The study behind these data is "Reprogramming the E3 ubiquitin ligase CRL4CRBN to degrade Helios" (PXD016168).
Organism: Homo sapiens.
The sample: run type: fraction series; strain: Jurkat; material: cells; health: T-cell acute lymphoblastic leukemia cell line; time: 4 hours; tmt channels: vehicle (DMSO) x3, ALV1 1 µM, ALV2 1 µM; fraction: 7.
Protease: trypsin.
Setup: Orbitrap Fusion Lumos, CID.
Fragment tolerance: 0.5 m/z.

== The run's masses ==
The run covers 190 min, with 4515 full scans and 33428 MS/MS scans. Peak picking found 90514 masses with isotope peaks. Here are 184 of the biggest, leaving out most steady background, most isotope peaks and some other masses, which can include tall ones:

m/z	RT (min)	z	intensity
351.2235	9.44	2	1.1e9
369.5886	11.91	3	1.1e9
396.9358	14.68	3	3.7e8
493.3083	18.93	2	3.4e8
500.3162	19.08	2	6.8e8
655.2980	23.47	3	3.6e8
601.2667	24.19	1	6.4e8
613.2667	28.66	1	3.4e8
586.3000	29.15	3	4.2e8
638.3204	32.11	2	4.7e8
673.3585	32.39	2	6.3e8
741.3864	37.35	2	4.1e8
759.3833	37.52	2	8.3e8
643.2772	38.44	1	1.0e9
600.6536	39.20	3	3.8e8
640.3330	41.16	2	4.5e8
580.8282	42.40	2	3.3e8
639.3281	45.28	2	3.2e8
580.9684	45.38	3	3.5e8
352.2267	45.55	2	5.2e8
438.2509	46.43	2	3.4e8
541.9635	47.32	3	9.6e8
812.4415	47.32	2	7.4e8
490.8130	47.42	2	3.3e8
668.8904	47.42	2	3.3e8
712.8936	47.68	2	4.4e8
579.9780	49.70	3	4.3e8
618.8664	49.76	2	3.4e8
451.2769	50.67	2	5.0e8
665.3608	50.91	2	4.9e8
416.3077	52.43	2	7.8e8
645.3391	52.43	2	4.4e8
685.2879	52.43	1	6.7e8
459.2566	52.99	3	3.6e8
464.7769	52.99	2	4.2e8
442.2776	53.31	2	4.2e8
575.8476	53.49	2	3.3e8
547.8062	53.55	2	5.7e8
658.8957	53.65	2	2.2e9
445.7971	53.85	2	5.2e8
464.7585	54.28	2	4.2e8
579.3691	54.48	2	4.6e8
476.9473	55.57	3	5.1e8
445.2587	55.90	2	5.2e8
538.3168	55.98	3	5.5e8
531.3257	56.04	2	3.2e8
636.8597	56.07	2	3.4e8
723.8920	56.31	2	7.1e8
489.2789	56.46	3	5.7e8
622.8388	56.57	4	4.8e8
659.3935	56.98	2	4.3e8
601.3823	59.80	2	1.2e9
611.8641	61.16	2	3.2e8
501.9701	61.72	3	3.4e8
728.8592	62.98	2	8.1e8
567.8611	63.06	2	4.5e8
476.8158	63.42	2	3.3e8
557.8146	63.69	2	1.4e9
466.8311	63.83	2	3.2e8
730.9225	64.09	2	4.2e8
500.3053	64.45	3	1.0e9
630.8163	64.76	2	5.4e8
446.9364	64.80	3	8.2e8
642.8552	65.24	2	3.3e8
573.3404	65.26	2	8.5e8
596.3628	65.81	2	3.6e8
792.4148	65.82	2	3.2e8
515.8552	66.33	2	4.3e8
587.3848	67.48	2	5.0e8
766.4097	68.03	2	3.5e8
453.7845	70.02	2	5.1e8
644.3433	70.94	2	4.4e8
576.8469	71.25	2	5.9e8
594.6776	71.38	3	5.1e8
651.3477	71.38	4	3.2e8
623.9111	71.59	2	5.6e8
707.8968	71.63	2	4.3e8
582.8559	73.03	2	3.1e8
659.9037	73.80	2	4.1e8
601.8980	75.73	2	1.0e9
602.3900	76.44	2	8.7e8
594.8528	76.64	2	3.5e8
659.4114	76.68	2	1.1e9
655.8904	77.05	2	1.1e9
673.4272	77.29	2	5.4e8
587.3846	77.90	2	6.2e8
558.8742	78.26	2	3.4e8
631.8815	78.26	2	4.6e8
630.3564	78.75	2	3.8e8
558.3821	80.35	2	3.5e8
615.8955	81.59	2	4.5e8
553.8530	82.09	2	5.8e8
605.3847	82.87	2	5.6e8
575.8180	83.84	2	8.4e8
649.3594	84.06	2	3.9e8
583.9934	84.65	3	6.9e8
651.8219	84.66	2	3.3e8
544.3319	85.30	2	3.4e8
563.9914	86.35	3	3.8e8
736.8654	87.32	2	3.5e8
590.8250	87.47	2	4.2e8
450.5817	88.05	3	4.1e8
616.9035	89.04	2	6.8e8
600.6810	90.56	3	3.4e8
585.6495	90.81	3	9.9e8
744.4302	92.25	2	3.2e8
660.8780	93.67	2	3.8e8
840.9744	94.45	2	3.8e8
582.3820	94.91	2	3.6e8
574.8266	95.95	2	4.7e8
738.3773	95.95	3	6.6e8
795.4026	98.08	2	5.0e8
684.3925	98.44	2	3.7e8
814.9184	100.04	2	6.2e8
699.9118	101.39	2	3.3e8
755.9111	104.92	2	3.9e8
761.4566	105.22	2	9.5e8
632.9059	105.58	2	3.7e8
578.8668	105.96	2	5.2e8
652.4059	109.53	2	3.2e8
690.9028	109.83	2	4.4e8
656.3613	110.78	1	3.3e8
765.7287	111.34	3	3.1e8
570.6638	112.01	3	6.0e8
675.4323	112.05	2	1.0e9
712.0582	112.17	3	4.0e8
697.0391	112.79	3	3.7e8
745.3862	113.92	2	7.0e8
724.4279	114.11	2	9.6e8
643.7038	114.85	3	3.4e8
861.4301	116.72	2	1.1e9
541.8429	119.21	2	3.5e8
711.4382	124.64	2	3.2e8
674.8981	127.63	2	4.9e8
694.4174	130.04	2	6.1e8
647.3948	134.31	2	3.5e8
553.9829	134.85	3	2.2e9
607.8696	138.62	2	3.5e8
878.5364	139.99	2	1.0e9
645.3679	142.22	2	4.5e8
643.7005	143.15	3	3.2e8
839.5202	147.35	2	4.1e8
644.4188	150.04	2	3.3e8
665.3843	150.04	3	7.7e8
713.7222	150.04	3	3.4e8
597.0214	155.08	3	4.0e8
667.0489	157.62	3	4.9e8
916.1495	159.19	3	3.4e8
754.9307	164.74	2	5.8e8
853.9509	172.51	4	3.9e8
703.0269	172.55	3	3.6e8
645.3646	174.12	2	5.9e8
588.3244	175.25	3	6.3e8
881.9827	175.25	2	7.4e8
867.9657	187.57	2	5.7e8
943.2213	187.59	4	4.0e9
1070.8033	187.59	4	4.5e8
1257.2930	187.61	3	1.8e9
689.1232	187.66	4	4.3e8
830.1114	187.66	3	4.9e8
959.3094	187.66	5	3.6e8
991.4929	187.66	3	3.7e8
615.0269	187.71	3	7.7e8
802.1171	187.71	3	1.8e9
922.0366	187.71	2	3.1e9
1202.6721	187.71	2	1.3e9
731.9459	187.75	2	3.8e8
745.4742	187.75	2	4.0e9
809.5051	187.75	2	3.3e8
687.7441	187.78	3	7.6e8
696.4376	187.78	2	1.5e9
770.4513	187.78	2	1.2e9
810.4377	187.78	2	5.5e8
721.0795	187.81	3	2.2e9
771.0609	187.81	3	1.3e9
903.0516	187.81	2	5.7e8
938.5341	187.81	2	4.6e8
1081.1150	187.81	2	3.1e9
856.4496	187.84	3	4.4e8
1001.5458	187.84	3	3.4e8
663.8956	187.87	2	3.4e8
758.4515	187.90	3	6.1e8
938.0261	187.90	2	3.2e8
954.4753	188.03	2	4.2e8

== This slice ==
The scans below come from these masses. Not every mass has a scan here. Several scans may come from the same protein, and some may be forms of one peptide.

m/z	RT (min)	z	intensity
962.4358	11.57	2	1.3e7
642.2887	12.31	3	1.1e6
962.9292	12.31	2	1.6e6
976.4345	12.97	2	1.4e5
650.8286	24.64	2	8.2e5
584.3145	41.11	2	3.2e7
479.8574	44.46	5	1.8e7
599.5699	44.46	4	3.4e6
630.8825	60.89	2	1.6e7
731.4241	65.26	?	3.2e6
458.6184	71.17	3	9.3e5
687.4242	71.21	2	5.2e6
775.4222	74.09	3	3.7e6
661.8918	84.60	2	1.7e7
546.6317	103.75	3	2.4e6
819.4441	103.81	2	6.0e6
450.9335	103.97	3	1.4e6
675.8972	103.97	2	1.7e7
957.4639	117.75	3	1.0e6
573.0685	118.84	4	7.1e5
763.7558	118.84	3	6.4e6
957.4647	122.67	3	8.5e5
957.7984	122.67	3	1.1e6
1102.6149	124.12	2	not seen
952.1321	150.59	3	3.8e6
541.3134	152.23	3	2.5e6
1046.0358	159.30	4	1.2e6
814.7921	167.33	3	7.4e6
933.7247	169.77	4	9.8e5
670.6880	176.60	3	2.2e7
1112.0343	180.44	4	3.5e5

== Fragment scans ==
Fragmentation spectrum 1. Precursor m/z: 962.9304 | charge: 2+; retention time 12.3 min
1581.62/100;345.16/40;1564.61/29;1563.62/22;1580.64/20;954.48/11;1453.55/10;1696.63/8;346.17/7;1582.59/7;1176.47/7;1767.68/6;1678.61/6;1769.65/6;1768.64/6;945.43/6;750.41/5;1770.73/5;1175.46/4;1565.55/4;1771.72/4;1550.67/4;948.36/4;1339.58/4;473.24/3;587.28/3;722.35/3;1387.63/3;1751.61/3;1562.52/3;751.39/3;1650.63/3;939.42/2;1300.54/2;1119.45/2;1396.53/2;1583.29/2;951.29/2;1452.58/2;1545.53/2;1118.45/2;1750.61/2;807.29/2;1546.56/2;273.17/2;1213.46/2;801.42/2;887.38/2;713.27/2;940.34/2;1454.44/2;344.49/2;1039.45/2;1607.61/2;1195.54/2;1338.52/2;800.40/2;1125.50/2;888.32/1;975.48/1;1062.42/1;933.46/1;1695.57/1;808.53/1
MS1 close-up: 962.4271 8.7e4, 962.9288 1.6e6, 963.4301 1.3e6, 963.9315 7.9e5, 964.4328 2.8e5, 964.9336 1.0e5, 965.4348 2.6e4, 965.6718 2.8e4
What each peak is:
- b1, 345.16
- y17-17, 1563.62
- y17, 1580.64
- b5, 750.41
- y13, 1175.46
- b2, 473.24
- b4, 587.28
- a5, 722.35
- b17 13C, 1751.61
- b5 13C, 751.39
- b8, 951.29
- y16, 1452.58
- y12, 1118.45
- b17, 1750.61
- b6, 807.29
- y7, 713.27
- b11-17, 1195.54
- y8, 800.40
- b10, 1125.50
- b8-18, 933.46
Best match: (+229.16)-N(+0.98)QGGYGGSSSSSSYGSGR (confidence 95%)

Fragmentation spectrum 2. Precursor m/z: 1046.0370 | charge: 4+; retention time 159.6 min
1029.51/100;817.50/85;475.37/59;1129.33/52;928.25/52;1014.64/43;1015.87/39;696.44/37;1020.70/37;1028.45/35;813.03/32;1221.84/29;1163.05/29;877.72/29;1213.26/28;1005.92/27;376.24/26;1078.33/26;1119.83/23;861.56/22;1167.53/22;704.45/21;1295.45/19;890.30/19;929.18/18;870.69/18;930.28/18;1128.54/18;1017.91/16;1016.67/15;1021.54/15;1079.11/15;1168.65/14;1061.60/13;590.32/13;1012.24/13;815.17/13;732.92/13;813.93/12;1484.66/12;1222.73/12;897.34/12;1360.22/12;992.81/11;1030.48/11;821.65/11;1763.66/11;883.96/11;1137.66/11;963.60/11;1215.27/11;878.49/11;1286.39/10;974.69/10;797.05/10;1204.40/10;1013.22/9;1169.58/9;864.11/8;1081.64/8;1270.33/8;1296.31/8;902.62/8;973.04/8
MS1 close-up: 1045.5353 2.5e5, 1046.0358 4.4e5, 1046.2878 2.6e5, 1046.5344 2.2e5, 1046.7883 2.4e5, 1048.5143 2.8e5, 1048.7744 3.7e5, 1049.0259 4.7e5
What each peak is:
- y16^2+, 928.25
- b6, 696.44
- y18^2+, 1020.70
- y14^2+, 813.03
- y21^2+, 1221.84
- y15^2+, 877.72
- y1, 376.24
- y19^2+, 1078.33
- b11, 1167.53
- y22^2+, 1295.45
- y20^2+, 1128.54
- b11 13C, 1168.65
- b15^2+, 797.05
- y22^3+, 864.11
- b23-18^2+, 1270.33
- y25^3+, 973.04
Best match: (+229.16)-AGLGPAPGTESPQAEFWTDGQTEPAAAGLGVETERPK(+229.16) (confidence 90%)

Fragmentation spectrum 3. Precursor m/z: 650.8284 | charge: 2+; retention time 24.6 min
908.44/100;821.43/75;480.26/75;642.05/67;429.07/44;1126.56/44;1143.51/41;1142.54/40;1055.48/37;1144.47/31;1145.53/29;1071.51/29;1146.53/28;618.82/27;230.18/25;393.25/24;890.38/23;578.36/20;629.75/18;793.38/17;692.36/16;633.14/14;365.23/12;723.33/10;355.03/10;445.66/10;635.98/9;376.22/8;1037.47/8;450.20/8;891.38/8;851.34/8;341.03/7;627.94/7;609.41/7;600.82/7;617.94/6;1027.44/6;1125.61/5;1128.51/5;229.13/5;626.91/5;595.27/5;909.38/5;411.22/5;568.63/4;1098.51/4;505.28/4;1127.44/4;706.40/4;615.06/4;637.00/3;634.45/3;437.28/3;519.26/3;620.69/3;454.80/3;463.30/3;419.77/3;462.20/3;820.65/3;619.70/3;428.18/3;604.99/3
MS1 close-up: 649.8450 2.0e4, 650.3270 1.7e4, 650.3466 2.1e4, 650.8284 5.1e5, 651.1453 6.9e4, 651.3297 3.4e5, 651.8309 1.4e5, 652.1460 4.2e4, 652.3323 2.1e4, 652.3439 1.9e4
What each peak is:
- y8, 908.44
- b5, 821.43
- y4, 480.26
- precursor-18^2+, 642.05
- b8, 1126.56
- b7, 1055.48
- y3 or b1, 393.25
- y8-18 or b6-18, 890.38
- b3, 578.36
- a5, 793.38
- b4, 692.36
- a1, 365.23
- y6, 723.33
- y3-17, 376.22
- b7-18, 1037.47
- b2, 450.20
- y7, 851.34
- y5, 609.41
- y2-17, 229.13
- y8 13C, 909.38
- a8, 1098.51
- b8 13C, 1127.44
- y6-17, 706.40
- y4-17, 463.30
- y4-18, 462.20
Best match: (+229.16)-YGQNESFAR (confidence 99%)

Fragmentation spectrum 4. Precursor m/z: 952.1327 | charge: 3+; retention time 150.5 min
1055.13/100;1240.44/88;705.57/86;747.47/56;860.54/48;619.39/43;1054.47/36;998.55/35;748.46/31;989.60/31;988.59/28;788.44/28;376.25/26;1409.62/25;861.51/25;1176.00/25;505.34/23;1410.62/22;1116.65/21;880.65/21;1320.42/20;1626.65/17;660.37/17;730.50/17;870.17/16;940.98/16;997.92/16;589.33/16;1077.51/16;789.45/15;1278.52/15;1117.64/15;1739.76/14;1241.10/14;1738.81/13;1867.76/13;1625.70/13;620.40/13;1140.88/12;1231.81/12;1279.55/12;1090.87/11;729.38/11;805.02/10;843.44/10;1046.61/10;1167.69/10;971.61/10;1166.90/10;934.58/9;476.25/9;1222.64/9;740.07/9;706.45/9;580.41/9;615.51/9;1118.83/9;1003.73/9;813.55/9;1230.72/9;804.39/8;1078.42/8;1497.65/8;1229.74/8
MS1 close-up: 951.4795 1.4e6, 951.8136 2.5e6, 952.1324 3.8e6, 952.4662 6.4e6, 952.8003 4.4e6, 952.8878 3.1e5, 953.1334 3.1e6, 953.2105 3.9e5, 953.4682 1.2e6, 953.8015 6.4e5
What each peak is:
- b19^2+, 1240.44
- b10^2+, 705.57
- y4, 747.47
- y5, 860.54
- y3, 619.39
- b16^2+, 1054.47
- y4 13C, 748.46
- y6, 988.59
- b5, 788.44
- y1, 376.25
- b10, 1409.62
- y5 13C, 861.51
- b18^2+, 1176.00
- y2, 505.34
- b10 13C, 1410.62
- y7, 1116.65
- y13-18^2+, 880.65
- b4, 660.37
- y4-17, 730.50
- b13^2+, 870.17
- b15^2+, 997.92
- b3, 589.33
- b7, 1077.51
- b5 13C, 789.45
- b9, 1278.52
- y7 13C, 1117.64
- b13 13C, 1739.76
- b13, 1738.81
- b12, 1625.70
- y3 13C, 620.40
- b9 13C, 1279.55
- y4-18, 729.38
- y5-17, 843.44
- y6-17, 971.61
- b2, 476.25
- b11-18^2+, 740.07
- y8^2+, 615.51
- b12^2+, 813.55
- b12-18^2+, 804.39
- b7 13C, 1078.42
- y8, 1229.74
Best match: (+229.16)-DMLAQC(+57.02)ESNMSELQQLQNEK(+229.16) (confidence 99%)

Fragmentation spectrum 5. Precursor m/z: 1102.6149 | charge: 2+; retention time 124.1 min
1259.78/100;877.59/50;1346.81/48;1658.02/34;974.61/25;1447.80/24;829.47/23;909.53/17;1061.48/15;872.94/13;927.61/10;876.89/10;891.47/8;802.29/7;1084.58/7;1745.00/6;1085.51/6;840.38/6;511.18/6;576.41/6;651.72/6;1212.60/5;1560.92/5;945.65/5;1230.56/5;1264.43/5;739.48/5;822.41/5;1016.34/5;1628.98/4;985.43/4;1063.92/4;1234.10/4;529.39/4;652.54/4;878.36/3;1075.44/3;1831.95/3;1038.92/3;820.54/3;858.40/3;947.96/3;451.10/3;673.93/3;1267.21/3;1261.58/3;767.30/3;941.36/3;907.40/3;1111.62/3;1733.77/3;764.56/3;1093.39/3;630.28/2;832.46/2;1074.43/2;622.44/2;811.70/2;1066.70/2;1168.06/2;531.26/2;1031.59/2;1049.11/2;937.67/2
What each peak is:
- y10, 1259.78
- y6, 877.59
- y11, 1346.81
- y14, 1658.02
- y7, 974.61
- y12, 1447.80
- y14^2+, 829.47
- y8, 1061.48
- y15^2+, 872.94
- b10-18, 927.61
- y15, 1745.00
- b9-18, 840.38
- y3, 576.41
- b13-18, 1212.60
- y13, 1560.92
- b10, 945.65
- b13, 1230.56
- b8-18, 739.48
- b17, 1628.98
- b6-18, 529.39
- y16, 1831.95
- b9, 858.40
- y11^2+, 673.93
Best match: TATVSSPLTSPTSPSTLSLK(+229.16) (confidence 99%)

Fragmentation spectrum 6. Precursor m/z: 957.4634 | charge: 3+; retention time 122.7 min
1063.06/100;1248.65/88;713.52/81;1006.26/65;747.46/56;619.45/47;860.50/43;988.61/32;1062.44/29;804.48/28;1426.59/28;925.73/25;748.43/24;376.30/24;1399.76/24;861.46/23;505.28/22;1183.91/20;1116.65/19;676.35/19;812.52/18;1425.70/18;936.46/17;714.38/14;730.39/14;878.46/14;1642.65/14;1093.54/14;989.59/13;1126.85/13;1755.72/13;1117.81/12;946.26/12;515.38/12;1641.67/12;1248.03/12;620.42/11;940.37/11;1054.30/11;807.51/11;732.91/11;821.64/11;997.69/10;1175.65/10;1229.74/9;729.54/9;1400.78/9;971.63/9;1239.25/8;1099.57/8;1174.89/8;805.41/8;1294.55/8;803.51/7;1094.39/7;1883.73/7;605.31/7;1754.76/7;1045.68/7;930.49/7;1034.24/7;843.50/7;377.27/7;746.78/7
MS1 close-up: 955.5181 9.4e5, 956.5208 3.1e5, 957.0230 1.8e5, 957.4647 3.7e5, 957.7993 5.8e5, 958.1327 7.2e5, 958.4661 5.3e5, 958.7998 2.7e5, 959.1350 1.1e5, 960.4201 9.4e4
Relative to scan 4, the neutral mass is about 15.99 Da heavier. Recurring here: scan 4's y1, y2, y3, y4, y5, y6, y7 and y8. Shifted by that mass: that scan's b3 to 605.31, b4 to 676.35, b5 to 804.48, b7 to 1093.54, b9 to 1294.55.
What each peak is:
- b10^2+, 713.52
- b15^2+, 1006.26
- y4, 747.46
- y3, 619.45
- y5, 860.50
- y6, 988.61
- b16^2+, 1062.44
- b5, 804.48
- y4 13C, 748.43
- y1, 376.30
- y5 13C, 861.46
- y2, 505.28
- b18^2+, 1183.91
- y7, 1116.65
- b4, 676.35
- b12-18^2+, 812.52
- b10, 1425.70
- a6, 936.46
- y4-17, 730.39
- b12 13C, 1642.65
- b7, 1093.54
- y6 13C, 989.59
- b17^2+, 1126.85
- y7 13C, 1117.81
- b12, 1641.67
- b19^2+, 1248.03
- y3 13C, 620.42
- b12^2+, 821.64
- y8, 1229.74
- y4-18, 729.54
- y6-17, 971.63
- b19-18^2+, 1239.25
- y7-17, 1099.57
- b5 13C, 805.41
- b9, 1294.55
- b7 13C, 1094.39
- b3, 605.31
- b13, 1754.76
- y15^2+, 1034.24
- y5-17, 843.50
- y1 13C, 377.27
Best match: (+229.16)-DM(+15.99)LAQC(+57.02)ESNMSELQQLQNEK(+229.16) (confidence 99%)

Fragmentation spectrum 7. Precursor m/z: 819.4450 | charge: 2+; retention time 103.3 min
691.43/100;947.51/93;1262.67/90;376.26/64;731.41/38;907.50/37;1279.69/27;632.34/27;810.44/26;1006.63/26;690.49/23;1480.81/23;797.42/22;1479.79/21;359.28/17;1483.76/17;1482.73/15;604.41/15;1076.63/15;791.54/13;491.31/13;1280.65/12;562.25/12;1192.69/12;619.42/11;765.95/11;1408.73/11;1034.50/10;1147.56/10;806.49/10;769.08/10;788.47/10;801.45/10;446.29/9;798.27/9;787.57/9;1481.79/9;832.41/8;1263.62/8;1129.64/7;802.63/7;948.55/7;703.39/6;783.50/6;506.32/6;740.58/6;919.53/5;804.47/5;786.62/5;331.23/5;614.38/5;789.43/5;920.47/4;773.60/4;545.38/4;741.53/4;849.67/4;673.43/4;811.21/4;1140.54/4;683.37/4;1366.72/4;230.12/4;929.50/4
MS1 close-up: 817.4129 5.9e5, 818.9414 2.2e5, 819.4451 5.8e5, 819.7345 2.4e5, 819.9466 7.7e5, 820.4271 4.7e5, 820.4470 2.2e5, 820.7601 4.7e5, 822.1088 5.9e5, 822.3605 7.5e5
What each peak is:
- y4, 691.43
- b6, 947.51
- b9, 1262.67
- y1, 376.26
- b4, 731.41
- y6, 907.50
- y9, 1279.69
- b3, 632.34
- precursor-18^2+, 810.44
- y7, 1006.63
- b1 or y1-17, 359.28
- y3, 604.41
- y2, 491.31
- y9 13C, 1280.65
- y8, 1192.69
- b7, 1034.50
- b8, 1147.56
- y5, 806.49
- y5-18, 788.47
- b2, 446.29
- b5, 832.41
- b9 13C, 1263.62
- b8-18, 1129.64
- b6 13C, 948.55
- a4, 703.39
- a6, 919.53
- a5, 804.47
- a1, 331.23
- b3-18, 614.38
- y4-18, 673.43
- b6-18, 929.50
Best match: (+229.16)-ESWVTDSIDK(+229.16) (confidence 99%)

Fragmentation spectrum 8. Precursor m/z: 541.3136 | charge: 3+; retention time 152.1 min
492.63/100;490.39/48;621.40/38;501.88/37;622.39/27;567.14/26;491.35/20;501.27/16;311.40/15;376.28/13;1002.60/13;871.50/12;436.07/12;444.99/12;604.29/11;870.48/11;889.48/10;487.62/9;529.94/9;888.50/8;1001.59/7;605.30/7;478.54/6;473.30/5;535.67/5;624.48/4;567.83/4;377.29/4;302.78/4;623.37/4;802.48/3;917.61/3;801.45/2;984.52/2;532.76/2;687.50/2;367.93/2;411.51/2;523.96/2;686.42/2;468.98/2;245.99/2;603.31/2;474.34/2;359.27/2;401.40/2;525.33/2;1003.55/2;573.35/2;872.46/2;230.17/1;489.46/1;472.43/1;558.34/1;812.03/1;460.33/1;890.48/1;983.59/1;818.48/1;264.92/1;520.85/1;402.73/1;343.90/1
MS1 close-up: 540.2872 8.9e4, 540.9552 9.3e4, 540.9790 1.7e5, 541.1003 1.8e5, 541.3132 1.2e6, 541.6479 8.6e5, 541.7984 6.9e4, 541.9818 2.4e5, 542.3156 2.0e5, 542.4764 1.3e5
What each peak is:
- b7-18^2+, 492.63
- y2, 490.39
- y3, 621.40
- b8^2+ or y8-18^2+, 567.14
- y2 13C, 491.35
- b7^2+, 501.27
- y3^2+, 311.40
- y1, 376.28
- b6^2+, 444.99
- y3-17, 604.29
- b6-18, 870.48
- b6, 888.50
- b7, 1001.59
- y2-17, 473.30
- y1 13C, 377.29
- b5, 801.45
- y4^2+, 367.93
- y5^2+, 411.51
- b4, 686.42
- y6^2+, 468.98
- y2-17 13C, 474.34
Best match: (+229.16)-ELTIDSIMNK(+229.16) (confidence 99%)

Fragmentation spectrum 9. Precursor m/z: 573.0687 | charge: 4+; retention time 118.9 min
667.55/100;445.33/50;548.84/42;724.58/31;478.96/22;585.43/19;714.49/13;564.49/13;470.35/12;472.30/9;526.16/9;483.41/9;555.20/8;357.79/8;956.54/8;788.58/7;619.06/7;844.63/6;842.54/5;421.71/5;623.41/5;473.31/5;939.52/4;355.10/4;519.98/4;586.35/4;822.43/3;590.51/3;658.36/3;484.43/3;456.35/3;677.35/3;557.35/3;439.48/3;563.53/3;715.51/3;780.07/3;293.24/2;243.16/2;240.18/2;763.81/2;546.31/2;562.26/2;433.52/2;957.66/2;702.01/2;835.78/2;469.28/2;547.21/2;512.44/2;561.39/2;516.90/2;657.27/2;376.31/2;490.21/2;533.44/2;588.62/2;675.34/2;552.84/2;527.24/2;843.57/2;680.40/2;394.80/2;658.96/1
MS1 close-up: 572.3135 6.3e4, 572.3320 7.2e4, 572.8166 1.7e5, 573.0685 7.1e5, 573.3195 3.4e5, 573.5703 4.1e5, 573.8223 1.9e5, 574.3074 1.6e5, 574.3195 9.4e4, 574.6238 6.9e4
What each peak is:
- y9^2+, 667.55
- y9^3+, 445.33
- y10^2+, 724.58
- b6^2+, 478.96
- b3, 585.43
- b4, 714.49
- b2, 472.30
- y11^3+, 526.16
- y10^3+, 483.41
- b4^2+, 357.79
- b6, 956.54
- y11^2+, 788.58
- y8^2+, 619.06
- b5, 842.54
- b6-17, 939.52
- b3 13C, 586.35
- y6, 822.43
- y7^2+, 590.51
- a3, 557.35
- y4, 546.31
- b6 13C, 957.66
- b5 13C, 843.57
Best match: (+229.16)-ELLEQNPGK(+229.16)FEELER (confidence 99%)

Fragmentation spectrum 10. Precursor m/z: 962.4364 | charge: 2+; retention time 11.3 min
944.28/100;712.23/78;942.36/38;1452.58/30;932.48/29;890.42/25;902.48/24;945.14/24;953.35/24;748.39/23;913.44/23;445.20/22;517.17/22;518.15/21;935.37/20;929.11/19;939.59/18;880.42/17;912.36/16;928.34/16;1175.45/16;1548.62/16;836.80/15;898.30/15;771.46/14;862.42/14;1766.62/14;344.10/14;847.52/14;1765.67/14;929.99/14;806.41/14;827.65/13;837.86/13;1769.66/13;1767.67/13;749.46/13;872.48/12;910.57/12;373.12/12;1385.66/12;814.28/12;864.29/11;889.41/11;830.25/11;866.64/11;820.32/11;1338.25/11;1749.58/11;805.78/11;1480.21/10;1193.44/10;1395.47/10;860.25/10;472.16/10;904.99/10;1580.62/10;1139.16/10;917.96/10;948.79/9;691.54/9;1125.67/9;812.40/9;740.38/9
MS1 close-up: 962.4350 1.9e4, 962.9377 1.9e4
Relative to scan 1, this peptide measures about 0.99 Da lighter. The peaks in common include scan 1's y13, y16 and y17.
What each peak is:
- y16, 1452.58
- b8-18, 932.48
- precursor-18^2+, 953.35
- y13, 1175.45
- b14, 1548.62
- b1, 344.10
- b6, 806.41
- b13, 1385.66
- b17, 1749.58
- b11-18, 1193.44
- y15, 1395.47
- b2, 472.16
- y17, 1580.62
Best match: (+229.16)-NQGGYGGSSSSSSYGSGR (confidence 99%)

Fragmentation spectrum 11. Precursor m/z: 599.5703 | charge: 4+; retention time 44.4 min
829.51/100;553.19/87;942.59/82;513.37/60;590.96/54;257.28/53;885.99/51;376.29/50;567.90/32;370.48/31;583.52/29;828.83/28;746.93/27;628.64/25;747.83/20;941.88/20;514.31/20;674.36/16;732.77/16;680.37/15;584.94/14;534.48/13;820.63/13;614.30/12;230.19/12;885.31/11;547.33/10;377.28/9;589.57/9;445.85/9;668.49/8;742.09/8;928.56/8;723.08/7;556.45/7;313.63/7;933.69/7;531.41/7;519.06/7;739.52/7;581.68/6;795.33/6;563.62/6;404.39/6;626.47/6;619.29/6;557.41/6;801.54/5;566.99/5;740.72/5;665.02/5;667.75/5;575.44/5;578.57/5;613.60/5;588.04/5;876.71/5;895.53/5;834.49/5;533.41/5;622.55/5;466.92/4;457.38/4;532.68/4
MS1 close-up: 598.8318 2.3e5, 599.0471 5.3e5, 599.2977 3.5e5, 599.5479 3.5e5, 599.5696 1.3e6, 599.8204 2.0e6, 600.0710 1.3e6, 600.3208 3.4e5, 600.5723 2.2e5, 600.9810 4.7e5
What each peak is:
- b13^3+, 553.19
- y2, 513.37
- b14^3+, 590.96
- y2^2+, 257.28
- y1, 376.29
- y4^2+, 370.48
- b13^2+, 828.83
- b15^3+, 628.64
- b15^2+, 941.88
- y2 13C, 514.31
- b16^3+, 674.36
- y10^2+, 732.77
- a5, 680.37
- b3 or y11^3+, 534.48
- b14^2+, 885.31
- y1 13C, 377.28
- y9^3+, 445.85
- b8^2+, 531.41
- y4, 739.52
- b6, 795.33
- y3, 626.47
Best match: (+229.16)-SC(+57.02)GSSSHENRPLDLLHK(+229.16) (confidence 99%)

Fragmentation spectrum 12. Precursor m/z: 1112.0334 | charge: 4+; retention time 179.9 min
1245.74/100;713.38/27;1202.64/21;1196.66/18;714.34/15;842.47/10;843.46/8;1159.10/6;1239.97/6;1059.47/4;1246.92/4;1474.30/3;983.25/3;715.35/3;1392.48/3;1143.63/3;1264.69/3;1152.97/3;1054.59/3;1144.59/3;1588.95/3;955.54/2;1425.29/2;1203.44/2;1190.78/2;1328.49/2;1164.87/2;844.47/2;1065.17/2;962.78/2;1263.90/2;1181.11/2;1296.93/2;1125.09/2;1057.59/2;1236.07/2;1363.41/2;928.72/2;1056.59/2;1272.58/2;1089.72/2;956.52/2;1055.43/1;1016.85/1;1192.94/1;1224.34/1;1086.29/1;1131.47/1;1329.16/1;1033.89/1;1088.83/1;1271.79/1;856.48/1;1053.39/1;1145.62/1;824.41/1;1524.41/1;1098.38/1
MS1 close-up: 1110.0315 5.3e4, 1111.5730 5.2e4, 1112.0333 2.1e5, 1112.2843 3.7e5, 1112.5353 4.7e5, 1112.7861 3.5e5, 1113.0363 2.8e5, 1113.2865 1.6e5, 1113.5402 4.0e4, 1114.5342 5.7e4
What each peak is:
- y6, 713.38
- y6 13C, 714.34
- y7, 842.47
- y10, 1143.63
- b9-18, 1264.69
- b16^2+, 1054.59
- y24^2+, 1425.29
Best match: (+229.16)-ETM(+15.99)NPHDIVQDAIHNFSPAYQQYTQQSTLEPGPTWR (confidence 90%)

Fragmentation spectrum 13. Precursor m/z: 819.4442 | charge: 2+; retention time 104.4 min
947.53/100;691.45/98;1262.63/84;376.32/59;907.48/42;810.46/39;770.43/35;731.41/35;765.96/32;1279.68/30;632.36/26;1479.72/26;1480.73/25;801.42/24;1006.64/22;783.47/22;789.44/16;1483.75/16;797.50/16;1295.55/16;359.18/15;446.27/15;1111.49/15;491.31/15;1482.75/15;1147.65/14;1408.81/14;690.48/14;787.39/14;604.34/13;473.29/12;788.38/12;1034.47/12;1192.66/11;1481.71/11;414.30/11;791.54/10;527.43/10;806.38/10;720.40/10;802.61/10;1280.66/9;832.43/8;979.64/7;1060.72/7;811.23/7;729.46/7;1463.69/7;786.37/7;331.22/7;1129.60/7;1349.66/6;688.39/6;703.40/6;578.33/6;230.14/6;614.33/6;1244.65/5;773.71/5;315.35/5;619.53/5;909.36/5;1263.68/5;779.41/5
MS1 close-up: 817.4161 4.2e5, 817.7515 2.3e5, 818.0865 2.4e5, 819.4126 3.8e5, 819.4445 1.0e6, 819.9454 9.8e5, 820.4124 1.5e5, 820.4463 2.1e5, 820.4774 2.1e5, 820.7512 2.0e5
Same precursor as scan 7. Shared peaks include scan 7's y1, y2, y4, y5, y6, y7, y8 and y9.
What each peak is:
- b6, 947.53
- y4, 691.45
- b9, 1262.63
- y1, 376.32
- y6, 907.48
- precursor-18^2+, 810.46
- b4, 731.41
- y9, 1279.68
- b3, 632.36
- y7, 1006.64
- y5-17, 789.44
- b1, 359.18
- b2, 446.27
- y2, 491.31
- b8, 1147.65
- a3 or y3, 604.34
- y2-18, 473.29
- b7, 1034.47
- y8, 1192.66
- y5, 806.38
- y9 13C, 1280.66
- b5, 832.43
- a1, 331.22
- b8-18, 1129.60
- a4, 703.40
- b3-18, 614.33
- b9-18, 1244.65
- b9 13C, 1263.68
Best match: (+229.16)-ESWVTDSIDK(+229.16) (confidence 99%)

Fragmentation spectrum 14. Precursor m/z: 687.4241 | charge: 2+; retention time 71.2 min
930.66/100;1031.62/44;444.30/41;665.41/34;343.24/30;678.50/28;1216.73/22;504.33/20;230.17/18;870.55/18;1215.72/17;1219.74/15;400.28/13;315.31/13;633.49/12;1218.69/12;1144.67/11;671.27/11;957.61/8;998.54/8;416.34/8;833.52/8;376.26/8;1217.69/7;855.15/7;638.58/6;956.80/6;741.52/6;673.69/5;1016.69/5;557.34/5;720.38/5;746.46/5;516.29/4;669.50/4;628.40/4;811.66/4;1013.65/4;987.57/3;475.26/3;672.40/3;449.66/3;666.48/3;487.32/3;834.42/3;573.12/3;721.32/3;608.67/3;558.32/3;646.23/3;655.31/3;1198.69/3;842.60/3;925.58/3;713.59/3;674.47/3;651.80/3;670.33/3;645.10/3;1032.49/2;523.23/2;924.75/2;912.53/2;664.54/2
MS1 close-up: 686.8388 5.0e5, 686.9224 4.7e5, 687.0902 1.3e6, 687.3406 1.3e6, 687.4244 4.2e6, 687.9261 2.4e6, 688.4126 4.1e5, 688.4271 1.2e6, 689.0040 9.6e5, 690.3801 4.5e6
What each peak is:
- y6, 930.66
- y7, 1031.62
- b2, 444.30
- b1, 343.24
- precursor-18^2+, 678.50
- y2, 504.33
- b6, 870.55
- a1, 315.31
- y3, 633.49
- b7, 998.54
- a2, 416.34
- y5, 833.52
- y1, 376.26
- b5, 741.52
- y4, 746.46
- y7^2+, 516.29
- b4, 628.40
- y7-18, 1013.65
- y2-17, 487.32
- y5 13C, 834.42
- y7 13C, 1032.49
- y6-18, 912.53
Best match: (+229.16)-LTPSLEQK(+229.16) (confidence 99%)

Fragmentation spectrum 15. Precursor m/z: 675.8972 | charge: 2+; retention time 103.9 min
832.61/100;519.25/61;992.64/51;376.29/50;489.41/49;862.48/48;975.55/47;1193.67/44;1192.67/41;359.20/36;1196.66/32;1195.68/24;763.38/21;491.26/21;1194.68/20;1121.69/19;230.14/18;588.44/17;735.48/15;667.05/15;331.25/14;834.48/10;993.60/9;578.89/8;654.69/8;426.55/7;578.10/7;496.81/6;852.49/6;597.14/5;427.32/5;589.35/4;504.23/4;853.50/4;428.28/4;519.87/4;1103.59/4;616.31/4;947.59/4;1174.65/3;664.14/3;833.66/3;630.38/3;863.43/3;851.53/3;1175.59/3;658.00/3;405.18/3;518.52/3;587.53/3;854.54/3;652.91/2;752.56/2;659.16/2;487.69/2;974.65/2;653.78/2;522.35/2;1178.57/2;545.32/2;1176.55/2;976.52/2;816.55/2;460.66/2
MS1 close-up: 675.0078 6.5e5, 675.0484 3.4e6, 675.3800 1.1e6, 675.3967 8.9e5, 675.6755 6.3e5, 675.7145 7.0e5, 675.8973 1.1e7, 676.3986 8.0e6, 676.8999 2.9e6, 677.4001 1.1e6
What each peak is:
- y5, 832.61
- b2, 519.25
- y6, 992.64
- y1, 376.29
- y2, 489.41
- b5, 862.48
- b6, 975.55
- b1, 359.20
- b4, 763.38
- a2, 491.26
- y3, 588.44
- y4, 735.48
- precursor-18^2+, 667.05
- a1, 331.25
- a5, 834.48
- y6 13C, 993.60
- y6^2+, 496.81
- y3 13C, 589.35
- b3, 616.31
- a6, 947.59
- y5 13C, 833.66
- b5 13C, 863.43
- b6 13C, 976.52
Best match: (+229.16)-EC(+57.02)PFVIK(+229.16) (confidence 99%)

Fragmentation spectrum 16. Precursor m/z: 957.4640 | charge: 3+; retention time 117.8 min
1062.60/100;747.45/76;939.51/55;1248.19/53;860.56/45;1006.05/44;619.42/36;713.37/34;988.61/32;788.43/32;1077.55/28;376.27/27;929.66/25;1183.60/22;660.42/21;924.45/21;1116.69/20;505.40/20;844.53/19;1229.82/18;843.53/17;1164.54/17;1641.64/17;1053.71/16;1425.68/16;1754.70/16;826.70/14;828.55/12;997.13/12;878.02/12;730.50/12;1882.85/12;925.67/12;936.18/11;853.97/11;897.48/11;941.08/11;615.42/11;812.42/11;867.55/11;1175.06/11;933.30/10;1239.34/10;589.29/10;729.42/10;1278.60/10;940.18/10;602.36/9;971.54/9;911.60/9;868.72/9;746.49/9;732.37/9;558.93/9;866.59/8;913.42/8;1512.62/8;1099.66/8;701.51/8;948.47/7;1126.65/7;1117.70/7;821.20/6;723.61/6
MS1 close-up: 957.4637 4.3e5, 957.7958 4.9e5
The same precursor as scan 6, but 5 min earlier. A modification may sit on another residue here, which would move the fragments between the two sites. Shared peaks include that scan's y1, y2, y3, y4, y5, y6, y7 and y8.
What each peak is:
- b16^2+, 1062.60
- y4, 747.45
- b19^2+, 1248.19
- y5, 860.56
- b15^2+, 1006.05
- y3, 619.42
- b10^2+, 713.37
- y6, 988.61
- b5, 788.43
- b7, 1077.55
- y1, 376.27
- b18^2+, 1183.60
- b4, 660.42
- y7, 1116.69
- y2, 505.40
- y8, 1229.82
- y5-17, 843.53
- b8, 1164.54
- b12, 1641.64
- b16-18^2+, 1053.71
- b10, 1425.68
- b13, 1754.70
- b15-18^2+, 997.13
- b13^2+, 878.02
- y4-17, 730.50
- b14, 1882.85
- y12^2+, 853.97
- y13^2+, 897.48
- y8^2+, 615.42
- b12-18^2+, 812.42
- b19-18^2+, 1239.34
- b3, 589.29
- y4-18, 729.42
- b9, 1278.60
- y3-17, 602.36
- y6-17, 971.54
- y7^2+, 558.93
- b11, 1512.62
- y7-17, 1099.66
- b6, 948.47
- b17^2+, 1126.65
- b12^2+, 821.20
- y10^2+, 723.61
Best match: (+229.16)-DMLAQC(+57.02)ESNM(+15.99)SELQQLQNEK(+229.16) (confidence 99%)

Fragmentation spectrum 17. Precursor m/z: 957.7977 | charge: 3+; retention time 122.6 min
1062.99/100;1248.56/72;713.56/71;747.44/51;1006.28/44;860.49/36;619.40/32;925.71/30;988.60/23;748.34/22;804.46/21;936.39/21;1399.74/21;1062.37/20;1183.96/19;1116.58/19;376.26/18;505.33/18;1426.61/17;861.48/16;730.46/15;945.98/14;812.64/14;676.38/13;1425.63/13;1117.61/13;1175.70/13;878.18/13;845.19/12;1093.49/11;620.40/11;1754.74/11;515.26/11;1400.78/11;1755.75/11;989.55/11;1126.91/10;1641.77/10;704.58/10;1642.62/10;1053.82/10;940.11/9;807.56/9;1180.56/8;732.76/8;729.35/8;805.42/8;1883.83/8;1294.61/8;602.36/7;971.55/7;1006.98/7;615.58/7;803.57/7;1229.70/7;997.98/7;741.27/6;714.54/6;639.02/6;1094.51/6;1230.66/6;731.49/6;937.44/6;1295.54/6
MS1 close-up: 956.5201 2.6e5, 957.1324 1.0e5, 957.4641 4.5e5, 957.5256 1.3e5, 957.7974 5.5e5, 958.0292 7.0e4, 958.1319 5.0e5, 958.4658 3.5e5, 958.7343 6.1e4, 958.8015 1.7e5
Relative to scan 16, this peptide measures about 1.00 Da heavier. Shared peaks include scan 16's y2, y3, y4, y5, y6, y7, y8 and y8^2+.
What each peak is:
- b16^2+, 1062.99
- b19^2+, 1248.56
- b10^2+, 713.56
- y4, 747.44
- b15^2+, 1006.28
- y5, 860.49
- y3, 619.40
- y6, 988.60
- y4 13C, 748.34
- b5, 804.46
- b18^2+, 1183.96
- y7, 1116.58
- y1, 376.26
- y2, 505.33
- b10, 1426.61
- y5 13C, 861.48
- y4-17, 730.46
- b4, 676.38
- y7 13C, 1117.61
- b7, 1093.49
- y3 13C, 620.40
- y6 13C, 989.55
- b17^2+, 1126.91
- b8, 1180.56
- y4-18, 729.35
- b5 13C, 805.42
- b14, 1883.83
- y3-17, 602.36
- y6-17, 971.55
- y8^2+, 615.58
- y8, 1229.70
- b7 13C, 1094.51
- y8 13C, 1230.66
- y4-17 13C, 731.49
Best match: (+229.16)-DM(+15.99)LAQC(+57.02)ESN(+0.98)MSELQQLQNEK(+229.16) (confidence 60%) / (+229.16)-DM(+15.99)LAQC(+57.02)ESNMSELQQLQNEK(+229.16) isolated at M+1 (confidence 15%) / (+229.16)-DM(+15.99)LAQC(+57.02)ESNMSELQ(+0.98)QLQNEK(+229.16) (confidence 10%)

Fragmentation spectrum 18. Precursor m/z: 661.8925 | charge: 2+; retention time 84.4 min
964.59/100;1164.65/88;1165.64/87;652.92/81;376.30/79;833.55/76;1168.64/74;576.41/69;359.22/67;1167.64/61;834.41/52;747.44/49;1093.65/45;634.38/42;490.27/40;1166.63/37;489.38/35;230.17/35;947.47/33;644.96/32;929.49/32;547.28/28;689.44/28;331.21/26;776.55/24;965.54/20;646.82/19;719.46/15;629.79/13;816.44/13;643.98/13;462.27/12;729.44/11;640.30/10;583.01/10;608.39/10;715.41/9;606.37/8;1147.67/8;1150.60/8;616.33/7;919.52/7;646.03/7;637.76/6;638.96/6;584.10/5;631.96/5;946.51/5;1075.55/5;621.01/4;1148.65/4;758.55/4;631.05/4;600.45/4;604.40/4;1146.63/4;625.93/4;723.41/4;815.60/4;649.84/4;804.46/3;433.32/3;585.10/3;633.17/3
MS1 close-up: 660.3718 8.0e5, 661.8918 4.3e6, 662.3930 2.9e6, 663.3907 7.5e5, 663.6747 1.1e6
What each peak is:
- y7, 964.59
- precursor-18^2+, 652.92
- y1, 376.30
- y6, 833.55
- y3, 576.41
- b1, 359.22
- b5, 747.44
- b4, 634.38
- b2, 490.27
- y2, 489.38
- b7, 947.47
- b7-18, 929.49
- b3, 547.28
- y4, 689.44
- a1, 331.21
- y5, 776.55
- y7 13C, 965.54
- a5, 719.46
- b6-18, 816.44
- a2, 462.27
- b5-18, 729.44
- a4, 606.37
- b4-18, 616.33
- a7, 919.52
- y7-18, 946.51
- y5-18, 758.55
- y6-18, 815.60
Best match: (+229.16)-EMGSLSIK(+229.16) (confidence 99%)

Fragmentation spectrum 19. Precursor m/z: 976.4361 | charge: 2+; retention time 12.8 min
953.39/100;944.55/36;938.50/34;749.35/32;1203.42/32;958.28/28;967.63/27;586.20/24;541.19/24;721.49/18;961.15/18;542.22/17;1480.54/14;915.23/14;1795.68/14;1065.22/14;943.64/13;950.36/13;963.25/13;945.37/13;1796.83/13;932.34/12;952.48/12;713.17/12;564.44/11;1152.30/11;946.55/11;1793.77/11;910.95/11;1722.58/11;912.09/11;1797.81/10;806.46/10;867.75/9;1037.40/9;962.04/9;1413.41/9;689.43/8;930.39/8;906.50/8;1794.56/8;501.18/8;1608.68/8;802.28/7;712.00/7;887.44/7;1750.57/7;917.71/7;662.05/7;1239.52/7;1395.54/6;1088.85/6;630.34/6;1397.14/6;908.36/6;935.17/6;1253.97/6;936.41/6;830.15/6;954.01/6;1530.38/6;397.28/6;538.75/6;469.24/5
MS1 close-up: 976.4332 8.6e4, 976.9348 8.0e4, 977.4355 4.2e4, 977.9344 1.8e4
What each peak is:
- b5, 749.35
- y13, 1203.42
- precursor-18^2+, 967.63
- b4, 586.20
- y16, 1480.54
- y9, 915.23
- b8, 950.36
- b8-18, 932.34
- y7, 713.17
- b10, 1152.30
- b6, 806.46
- b9, 1037.40
- b13, 1413.41
- a3, 501.18
- y17, 1608.68
- b11, 1239.52
- b13-18, 1395.54
Best match: (+229.16)-NQGGYGGSSS(+27.99)SSSYGSGR (confidence 45%) / (+229.16)-NQGGYGGSS(+27.99)SSSSYGSGR (confidence 30%) / (+229.16)-NQGGYGGSSSS(+27.99)SSYGSGR (confidence 15%)

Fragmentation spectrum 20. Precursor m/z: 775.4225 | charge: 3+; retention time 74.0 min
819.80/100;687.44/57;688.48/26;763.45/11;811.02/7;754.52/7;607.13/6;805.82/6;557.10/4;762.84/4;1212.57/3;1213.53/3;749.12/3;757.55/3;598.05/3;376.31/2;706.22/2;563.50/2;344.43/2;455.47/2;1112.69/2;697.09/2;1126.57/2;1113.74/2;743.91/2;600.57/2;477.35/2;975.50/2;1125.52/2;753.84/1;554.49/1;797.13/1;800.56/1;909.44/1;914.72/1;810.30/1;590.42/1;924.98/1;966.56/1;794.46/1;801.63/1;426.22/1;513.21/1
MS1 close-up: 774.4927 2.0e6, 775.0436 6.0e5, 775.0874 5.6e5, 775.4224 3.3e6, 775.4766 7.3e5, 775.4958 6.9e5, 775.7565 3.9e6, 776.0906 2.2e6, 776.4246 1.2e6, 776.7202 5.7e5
What each peak is:
- b13^2+, 819.80
- y4, 687.44
- y4 13C, 688.48
- b9^2+, 607.13
- y8^2+, 557.10
- b12^2+, 762.84
- b9, 1212.57
- b9 13C, 1213.53
- y1, 376.31
- b11^2+, 706.22
- b8^2+, 563.50
- y4^2+, 344.43
- b6^2+, 455.47
Best match: (+229.16)-QEGHLDSESPTNIPLTK(+229.16) (confidence 99%)

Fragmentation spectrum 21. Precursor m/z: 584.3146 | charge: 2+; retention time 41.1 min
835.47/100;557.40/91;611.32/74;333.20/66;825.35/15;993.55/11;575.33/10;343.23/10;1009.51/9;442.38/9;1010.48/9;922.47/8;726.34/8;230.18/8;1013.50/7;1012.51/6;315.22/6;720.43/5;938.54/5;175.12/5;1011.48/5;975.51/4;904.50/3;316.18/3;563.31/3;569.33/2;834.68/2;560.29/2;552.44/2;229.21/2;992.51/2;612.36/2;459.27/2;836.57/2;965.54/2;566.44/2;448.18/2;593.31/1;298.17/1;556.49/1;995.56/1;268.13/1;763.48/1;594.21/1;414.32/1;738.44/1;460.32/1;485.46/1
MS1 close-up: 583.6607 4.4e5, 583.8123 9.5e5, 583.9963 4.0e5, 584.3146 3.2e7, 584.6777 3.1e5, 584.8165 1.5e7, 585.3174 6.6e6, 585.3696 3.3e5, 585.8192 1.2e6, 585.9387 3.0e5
What each peak is:
- b5, 835.47
- b3, 557.40
- y5, 611.32
- y3, 333.20
- y7, 825.35
- b7, 993.55
- precursor-18^2+, 575.33
- b1, 343.23
- b2, 442.38
- b6, 922.47
- y6, 726.34
- b4, 720.43
- y1, 175.12
- b7-18, 975.51
- b6-18, 904.50
- y5 13C, 612.36
- b5 13C, 836.57
Best match: (+229.16)-LVDYDSAR (confidence 99%)

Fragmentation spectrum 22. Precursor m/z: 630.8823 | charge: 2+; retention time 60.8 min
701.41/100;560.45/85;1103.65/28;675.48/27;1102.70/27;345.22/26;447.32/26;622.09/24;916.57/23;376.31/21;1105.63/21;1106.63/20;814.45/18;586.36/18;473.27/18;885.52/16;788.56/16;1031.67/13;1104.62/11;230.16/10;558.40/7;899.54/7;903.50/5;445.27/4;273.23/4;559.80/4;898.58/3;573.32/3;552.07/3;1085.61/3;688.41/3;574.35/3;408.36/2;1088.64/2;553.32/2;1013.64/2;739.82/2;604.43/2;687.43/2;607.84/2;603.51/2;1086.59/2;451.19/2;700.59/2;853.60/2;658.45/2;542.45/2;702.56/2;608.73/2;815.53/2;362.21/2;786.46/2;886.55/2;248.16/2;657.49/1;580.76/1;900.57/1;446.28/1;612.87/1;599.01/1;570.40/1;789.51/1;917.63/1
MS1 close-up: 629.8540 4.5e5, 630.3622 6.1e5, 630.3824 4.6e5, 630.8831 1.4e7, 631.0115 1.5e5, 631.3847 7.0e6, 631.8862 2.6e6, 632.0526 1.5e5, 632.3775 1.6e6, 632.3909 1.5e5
What each peak is:
- b4, 701.41
- y3, 560.45
- y4, 675.48
- b1, 345.22
- y2, 447.32
- precursor-18^2+, 622.09
- y6, 916.57
- y1, 376.31
- b5, 814.45
- b3, 586.36
- b2, 473.27
- b6, 885.52
- y5, 788.56
- a3, 558.40
- y6-17, 899.54
- a2, 445.27
- y6-18, 898.58
- b4 13C, 702.56
- b5 13C, 815.53
- b6 13C, 886.55
- y6-17 13C, 900.57
- y5 13C, 789.51
- y6 13C, 917.63
Best match: (+229.16)-DQLDIAK(+229.16) (confidence 99%)

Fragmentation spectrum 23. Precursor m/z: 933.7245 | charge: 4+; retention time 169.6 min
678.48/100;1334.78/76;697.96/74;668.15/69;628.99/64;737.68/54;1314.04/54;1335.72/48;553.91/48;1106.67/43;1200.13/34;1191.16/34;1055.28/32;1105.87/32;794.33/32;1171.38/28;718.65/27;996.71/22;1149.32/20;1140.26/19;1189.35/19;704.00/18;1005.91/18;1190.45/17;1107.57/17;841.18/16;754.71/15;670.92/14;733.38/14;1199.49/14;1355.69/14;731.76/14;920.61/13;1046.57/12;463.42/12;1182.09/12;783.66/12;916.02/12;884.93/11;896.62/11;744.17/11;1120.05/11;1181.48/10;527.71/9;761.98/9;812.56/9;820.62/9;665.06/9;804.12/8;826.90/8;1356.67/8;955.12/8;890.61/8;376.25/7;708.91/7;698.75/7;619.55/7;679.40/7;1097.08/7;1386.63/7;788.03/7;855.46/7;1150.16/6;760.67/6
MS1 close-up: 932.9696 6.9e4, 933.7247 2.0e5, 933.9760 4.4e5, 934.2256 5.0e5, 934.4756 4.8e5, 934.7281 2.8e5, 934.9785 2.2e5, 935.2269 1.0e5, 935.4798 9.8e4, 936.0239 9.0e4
What each peak is:
- b10^2+, 678.48
- y9, 1334.78
- y9^2+, 668.15
- b9^2+, 628.99
- b22^2+, 1314.04
- y9 13C, 1335.72
- y7^2+, 553.91
- y7, 1106.67
- b17^2+, 1055.28
- b18^2+, 1105.87
- b5-18, 794.33
- y10^2+, 718.65
- b16-18^2+, 996.71
- b19^2+, 1149.32
- y19^2+, 1189.35
- b16^2+, 1005.91
- y7 13C, 1107.57
- b13^2+, 841.18
- y4, 733.38
- b20^2+, 1199.49
- b10, 1355.69
- b6^2+, 463.42
- b12^2+, 783.66
- y5, 896.62
- b7^2+, 527.71
- y11^2+, 761.98
- b5 or y12^2+, 812.56
- b10 13C, 1356.67
- b15^2+, 955.12
- b14^2+, 890.61
- y1, 376.25
- y8^2+, 619.55
Best match: (+229.16)-QHESTIESDVPIDVETVTSTPMPLYDNQK(+229.16) (confidence 98%)

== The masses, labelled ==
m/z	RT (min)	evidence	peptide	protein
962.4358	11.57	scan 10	(+229.16)-NQGGYGGSSSSSSYGSGR	HNRNPA1 (or a close relative)
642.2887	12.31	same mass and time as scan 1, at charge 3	(+229.16)-N(+0.98)QGGYGGSSSSSSYGSGR	HNRNPA1 (or a close relative)
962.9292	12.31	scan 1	(+229.16)-N(+0.98)QGGYGGSSSSSSYGSGR	HNRNPA1 (or a close relative)
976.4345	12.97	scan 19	(+229.16)-NQGGYGGSSS(+27.99)SSSYGSGR (site uncertain)	HNRNPA1 (or a close relative)
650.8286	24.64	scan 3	(+229.16)-YGQNESFAR	TTK
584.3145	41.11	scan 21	(+229.16)-LVDYDSAR	BIN2 (or a close relative)
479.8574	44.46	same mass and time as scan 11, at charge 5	(+229.16)-SC(+57.02)GSSSHENRPLDLLHK(+229.16)	HUWE1
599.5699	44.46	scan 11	(+229.16)-SC(+57.02)GSSSHENRPLDLLHK(+229.16)	HUWE1
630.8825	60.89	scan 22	(+229.16)-DQLDIAK(+229.16)	TTC27
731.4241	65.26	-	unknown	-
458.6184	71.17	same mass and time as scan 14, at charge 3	(+229.16)-LTPSLEQK(+229.16)	PLEKHG2
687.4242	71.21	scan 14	(+229.16)-LTPSLEQK(+229.16)	PLEKHG2
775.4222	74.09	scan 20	(+229.16)-QEGHLDSESPTNIPLTK(+229.16)	PLEKHG2
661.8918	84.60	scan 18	(+229.16)-EMGSLSIK(+229.16)	STK10
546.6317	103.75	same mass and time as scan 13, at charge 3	(+229.16)-ESWVTDSIDK(+229.16)	LIG4
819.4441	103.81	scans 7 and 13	(+229.16)-ESWVTDSIDK(+229.16)	LIG4
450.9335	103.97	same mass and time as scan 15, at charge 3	(+229.16)-EC(+57.02)PFVIK(+229.16)	HUWE1
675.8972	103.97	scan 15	(+229.16)-EC(+57.02)PFVIK(+229.16)	HUWE1
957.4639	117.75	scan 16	(+229.16)-DMLAQC(+57.02)ESNM(+15.99)SELQQLQNEK(+229.16)	STK10
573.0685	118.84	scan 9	(+229.16)-ELLEQNPGK(+229.16)FEELER	TBC1D10B
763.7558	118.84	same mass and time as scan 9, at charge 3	(+229.16)-ELLEQNPGK(+229.16)FEELER	TBC1D10B
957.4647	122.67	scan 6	(+229.16)-DM(+15.99)LAQC(+57.02)ESNMSELQQLQNEK(+229.16)	STK10
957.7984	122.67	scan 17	(+229.16)-DM(+15.99)LAQC(+57.02)ESN(+0.98)MSELQQLQNEK(+229.16) (uncertain)	STK10
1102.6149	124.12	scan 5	TATVSSPLTSPTSPSTLSLK(+229.16)	BIN2
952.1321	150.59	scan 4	(+229.16)-DMLAQC(+57.02)ESNMSELQQLQNEK(+229.16)	STK10
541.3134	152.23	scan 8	(+229.16)-ELTIDSIMNK(+229.16)	TTK
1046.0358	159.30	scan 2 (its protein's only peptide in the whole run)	(+229.16)-AGLGPAPGTESPQAEFWTDGQTEPAAAGLGVETERPK(+229.16)	ITPKC (rests on one peptide)
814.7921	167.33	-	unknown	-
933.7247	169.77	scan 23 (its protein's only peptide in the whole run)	(+229.16)-QHESTIESDVPIDVETVTSTPMPLYDNQK(+229.16)	KANSL3 (or a close relative) (rests on one peptide)
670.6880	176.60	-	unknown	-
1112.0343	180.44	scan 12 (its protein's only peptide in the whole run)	(+229.16)-ETM(+15.99)NPHDIVQDAIHNFSPAYQQYTQQSTLEPGPTWR	TMEM184B (rests on one peptide)

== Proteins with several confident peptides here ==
- Scans 3 and 8: 2 peptides of Dual specificity protein kinase TTK (TTK, P33981). These scans cover residues 10-19 and 103-111 of its 857 residues.
- Scans 4, 6, 16, 17 and 18: 2 peptides of Serine/threonine-protein kinase 10 (STK10, O94804). These scans cover residues 511-518 and 868-887 of its 968 residues.
- Scans 5 and 21: 2 peptides of Bridging integrator 2 (BIN2, Q9UBW5). These scans cover residues 146-153 and 268-287 of its 565 residues. 1 of the peptides could also come from a close relative.
- Scans 11 and 15: 2 peptides of E3 ubiquitin-protein ligase HUWE1 (HUWE1, Q7Z6Z7). These scans cover residues 470-476 and 3258-3274 of its 4374 residues.
- Scans 14 and 20: 2 peptides of Pleckstrin homology domain-containing family G member 2 (PLEKHG2, Q9H7P9). These scans cover residues 1041-1057 and 1194-1201 of its 1386 residues.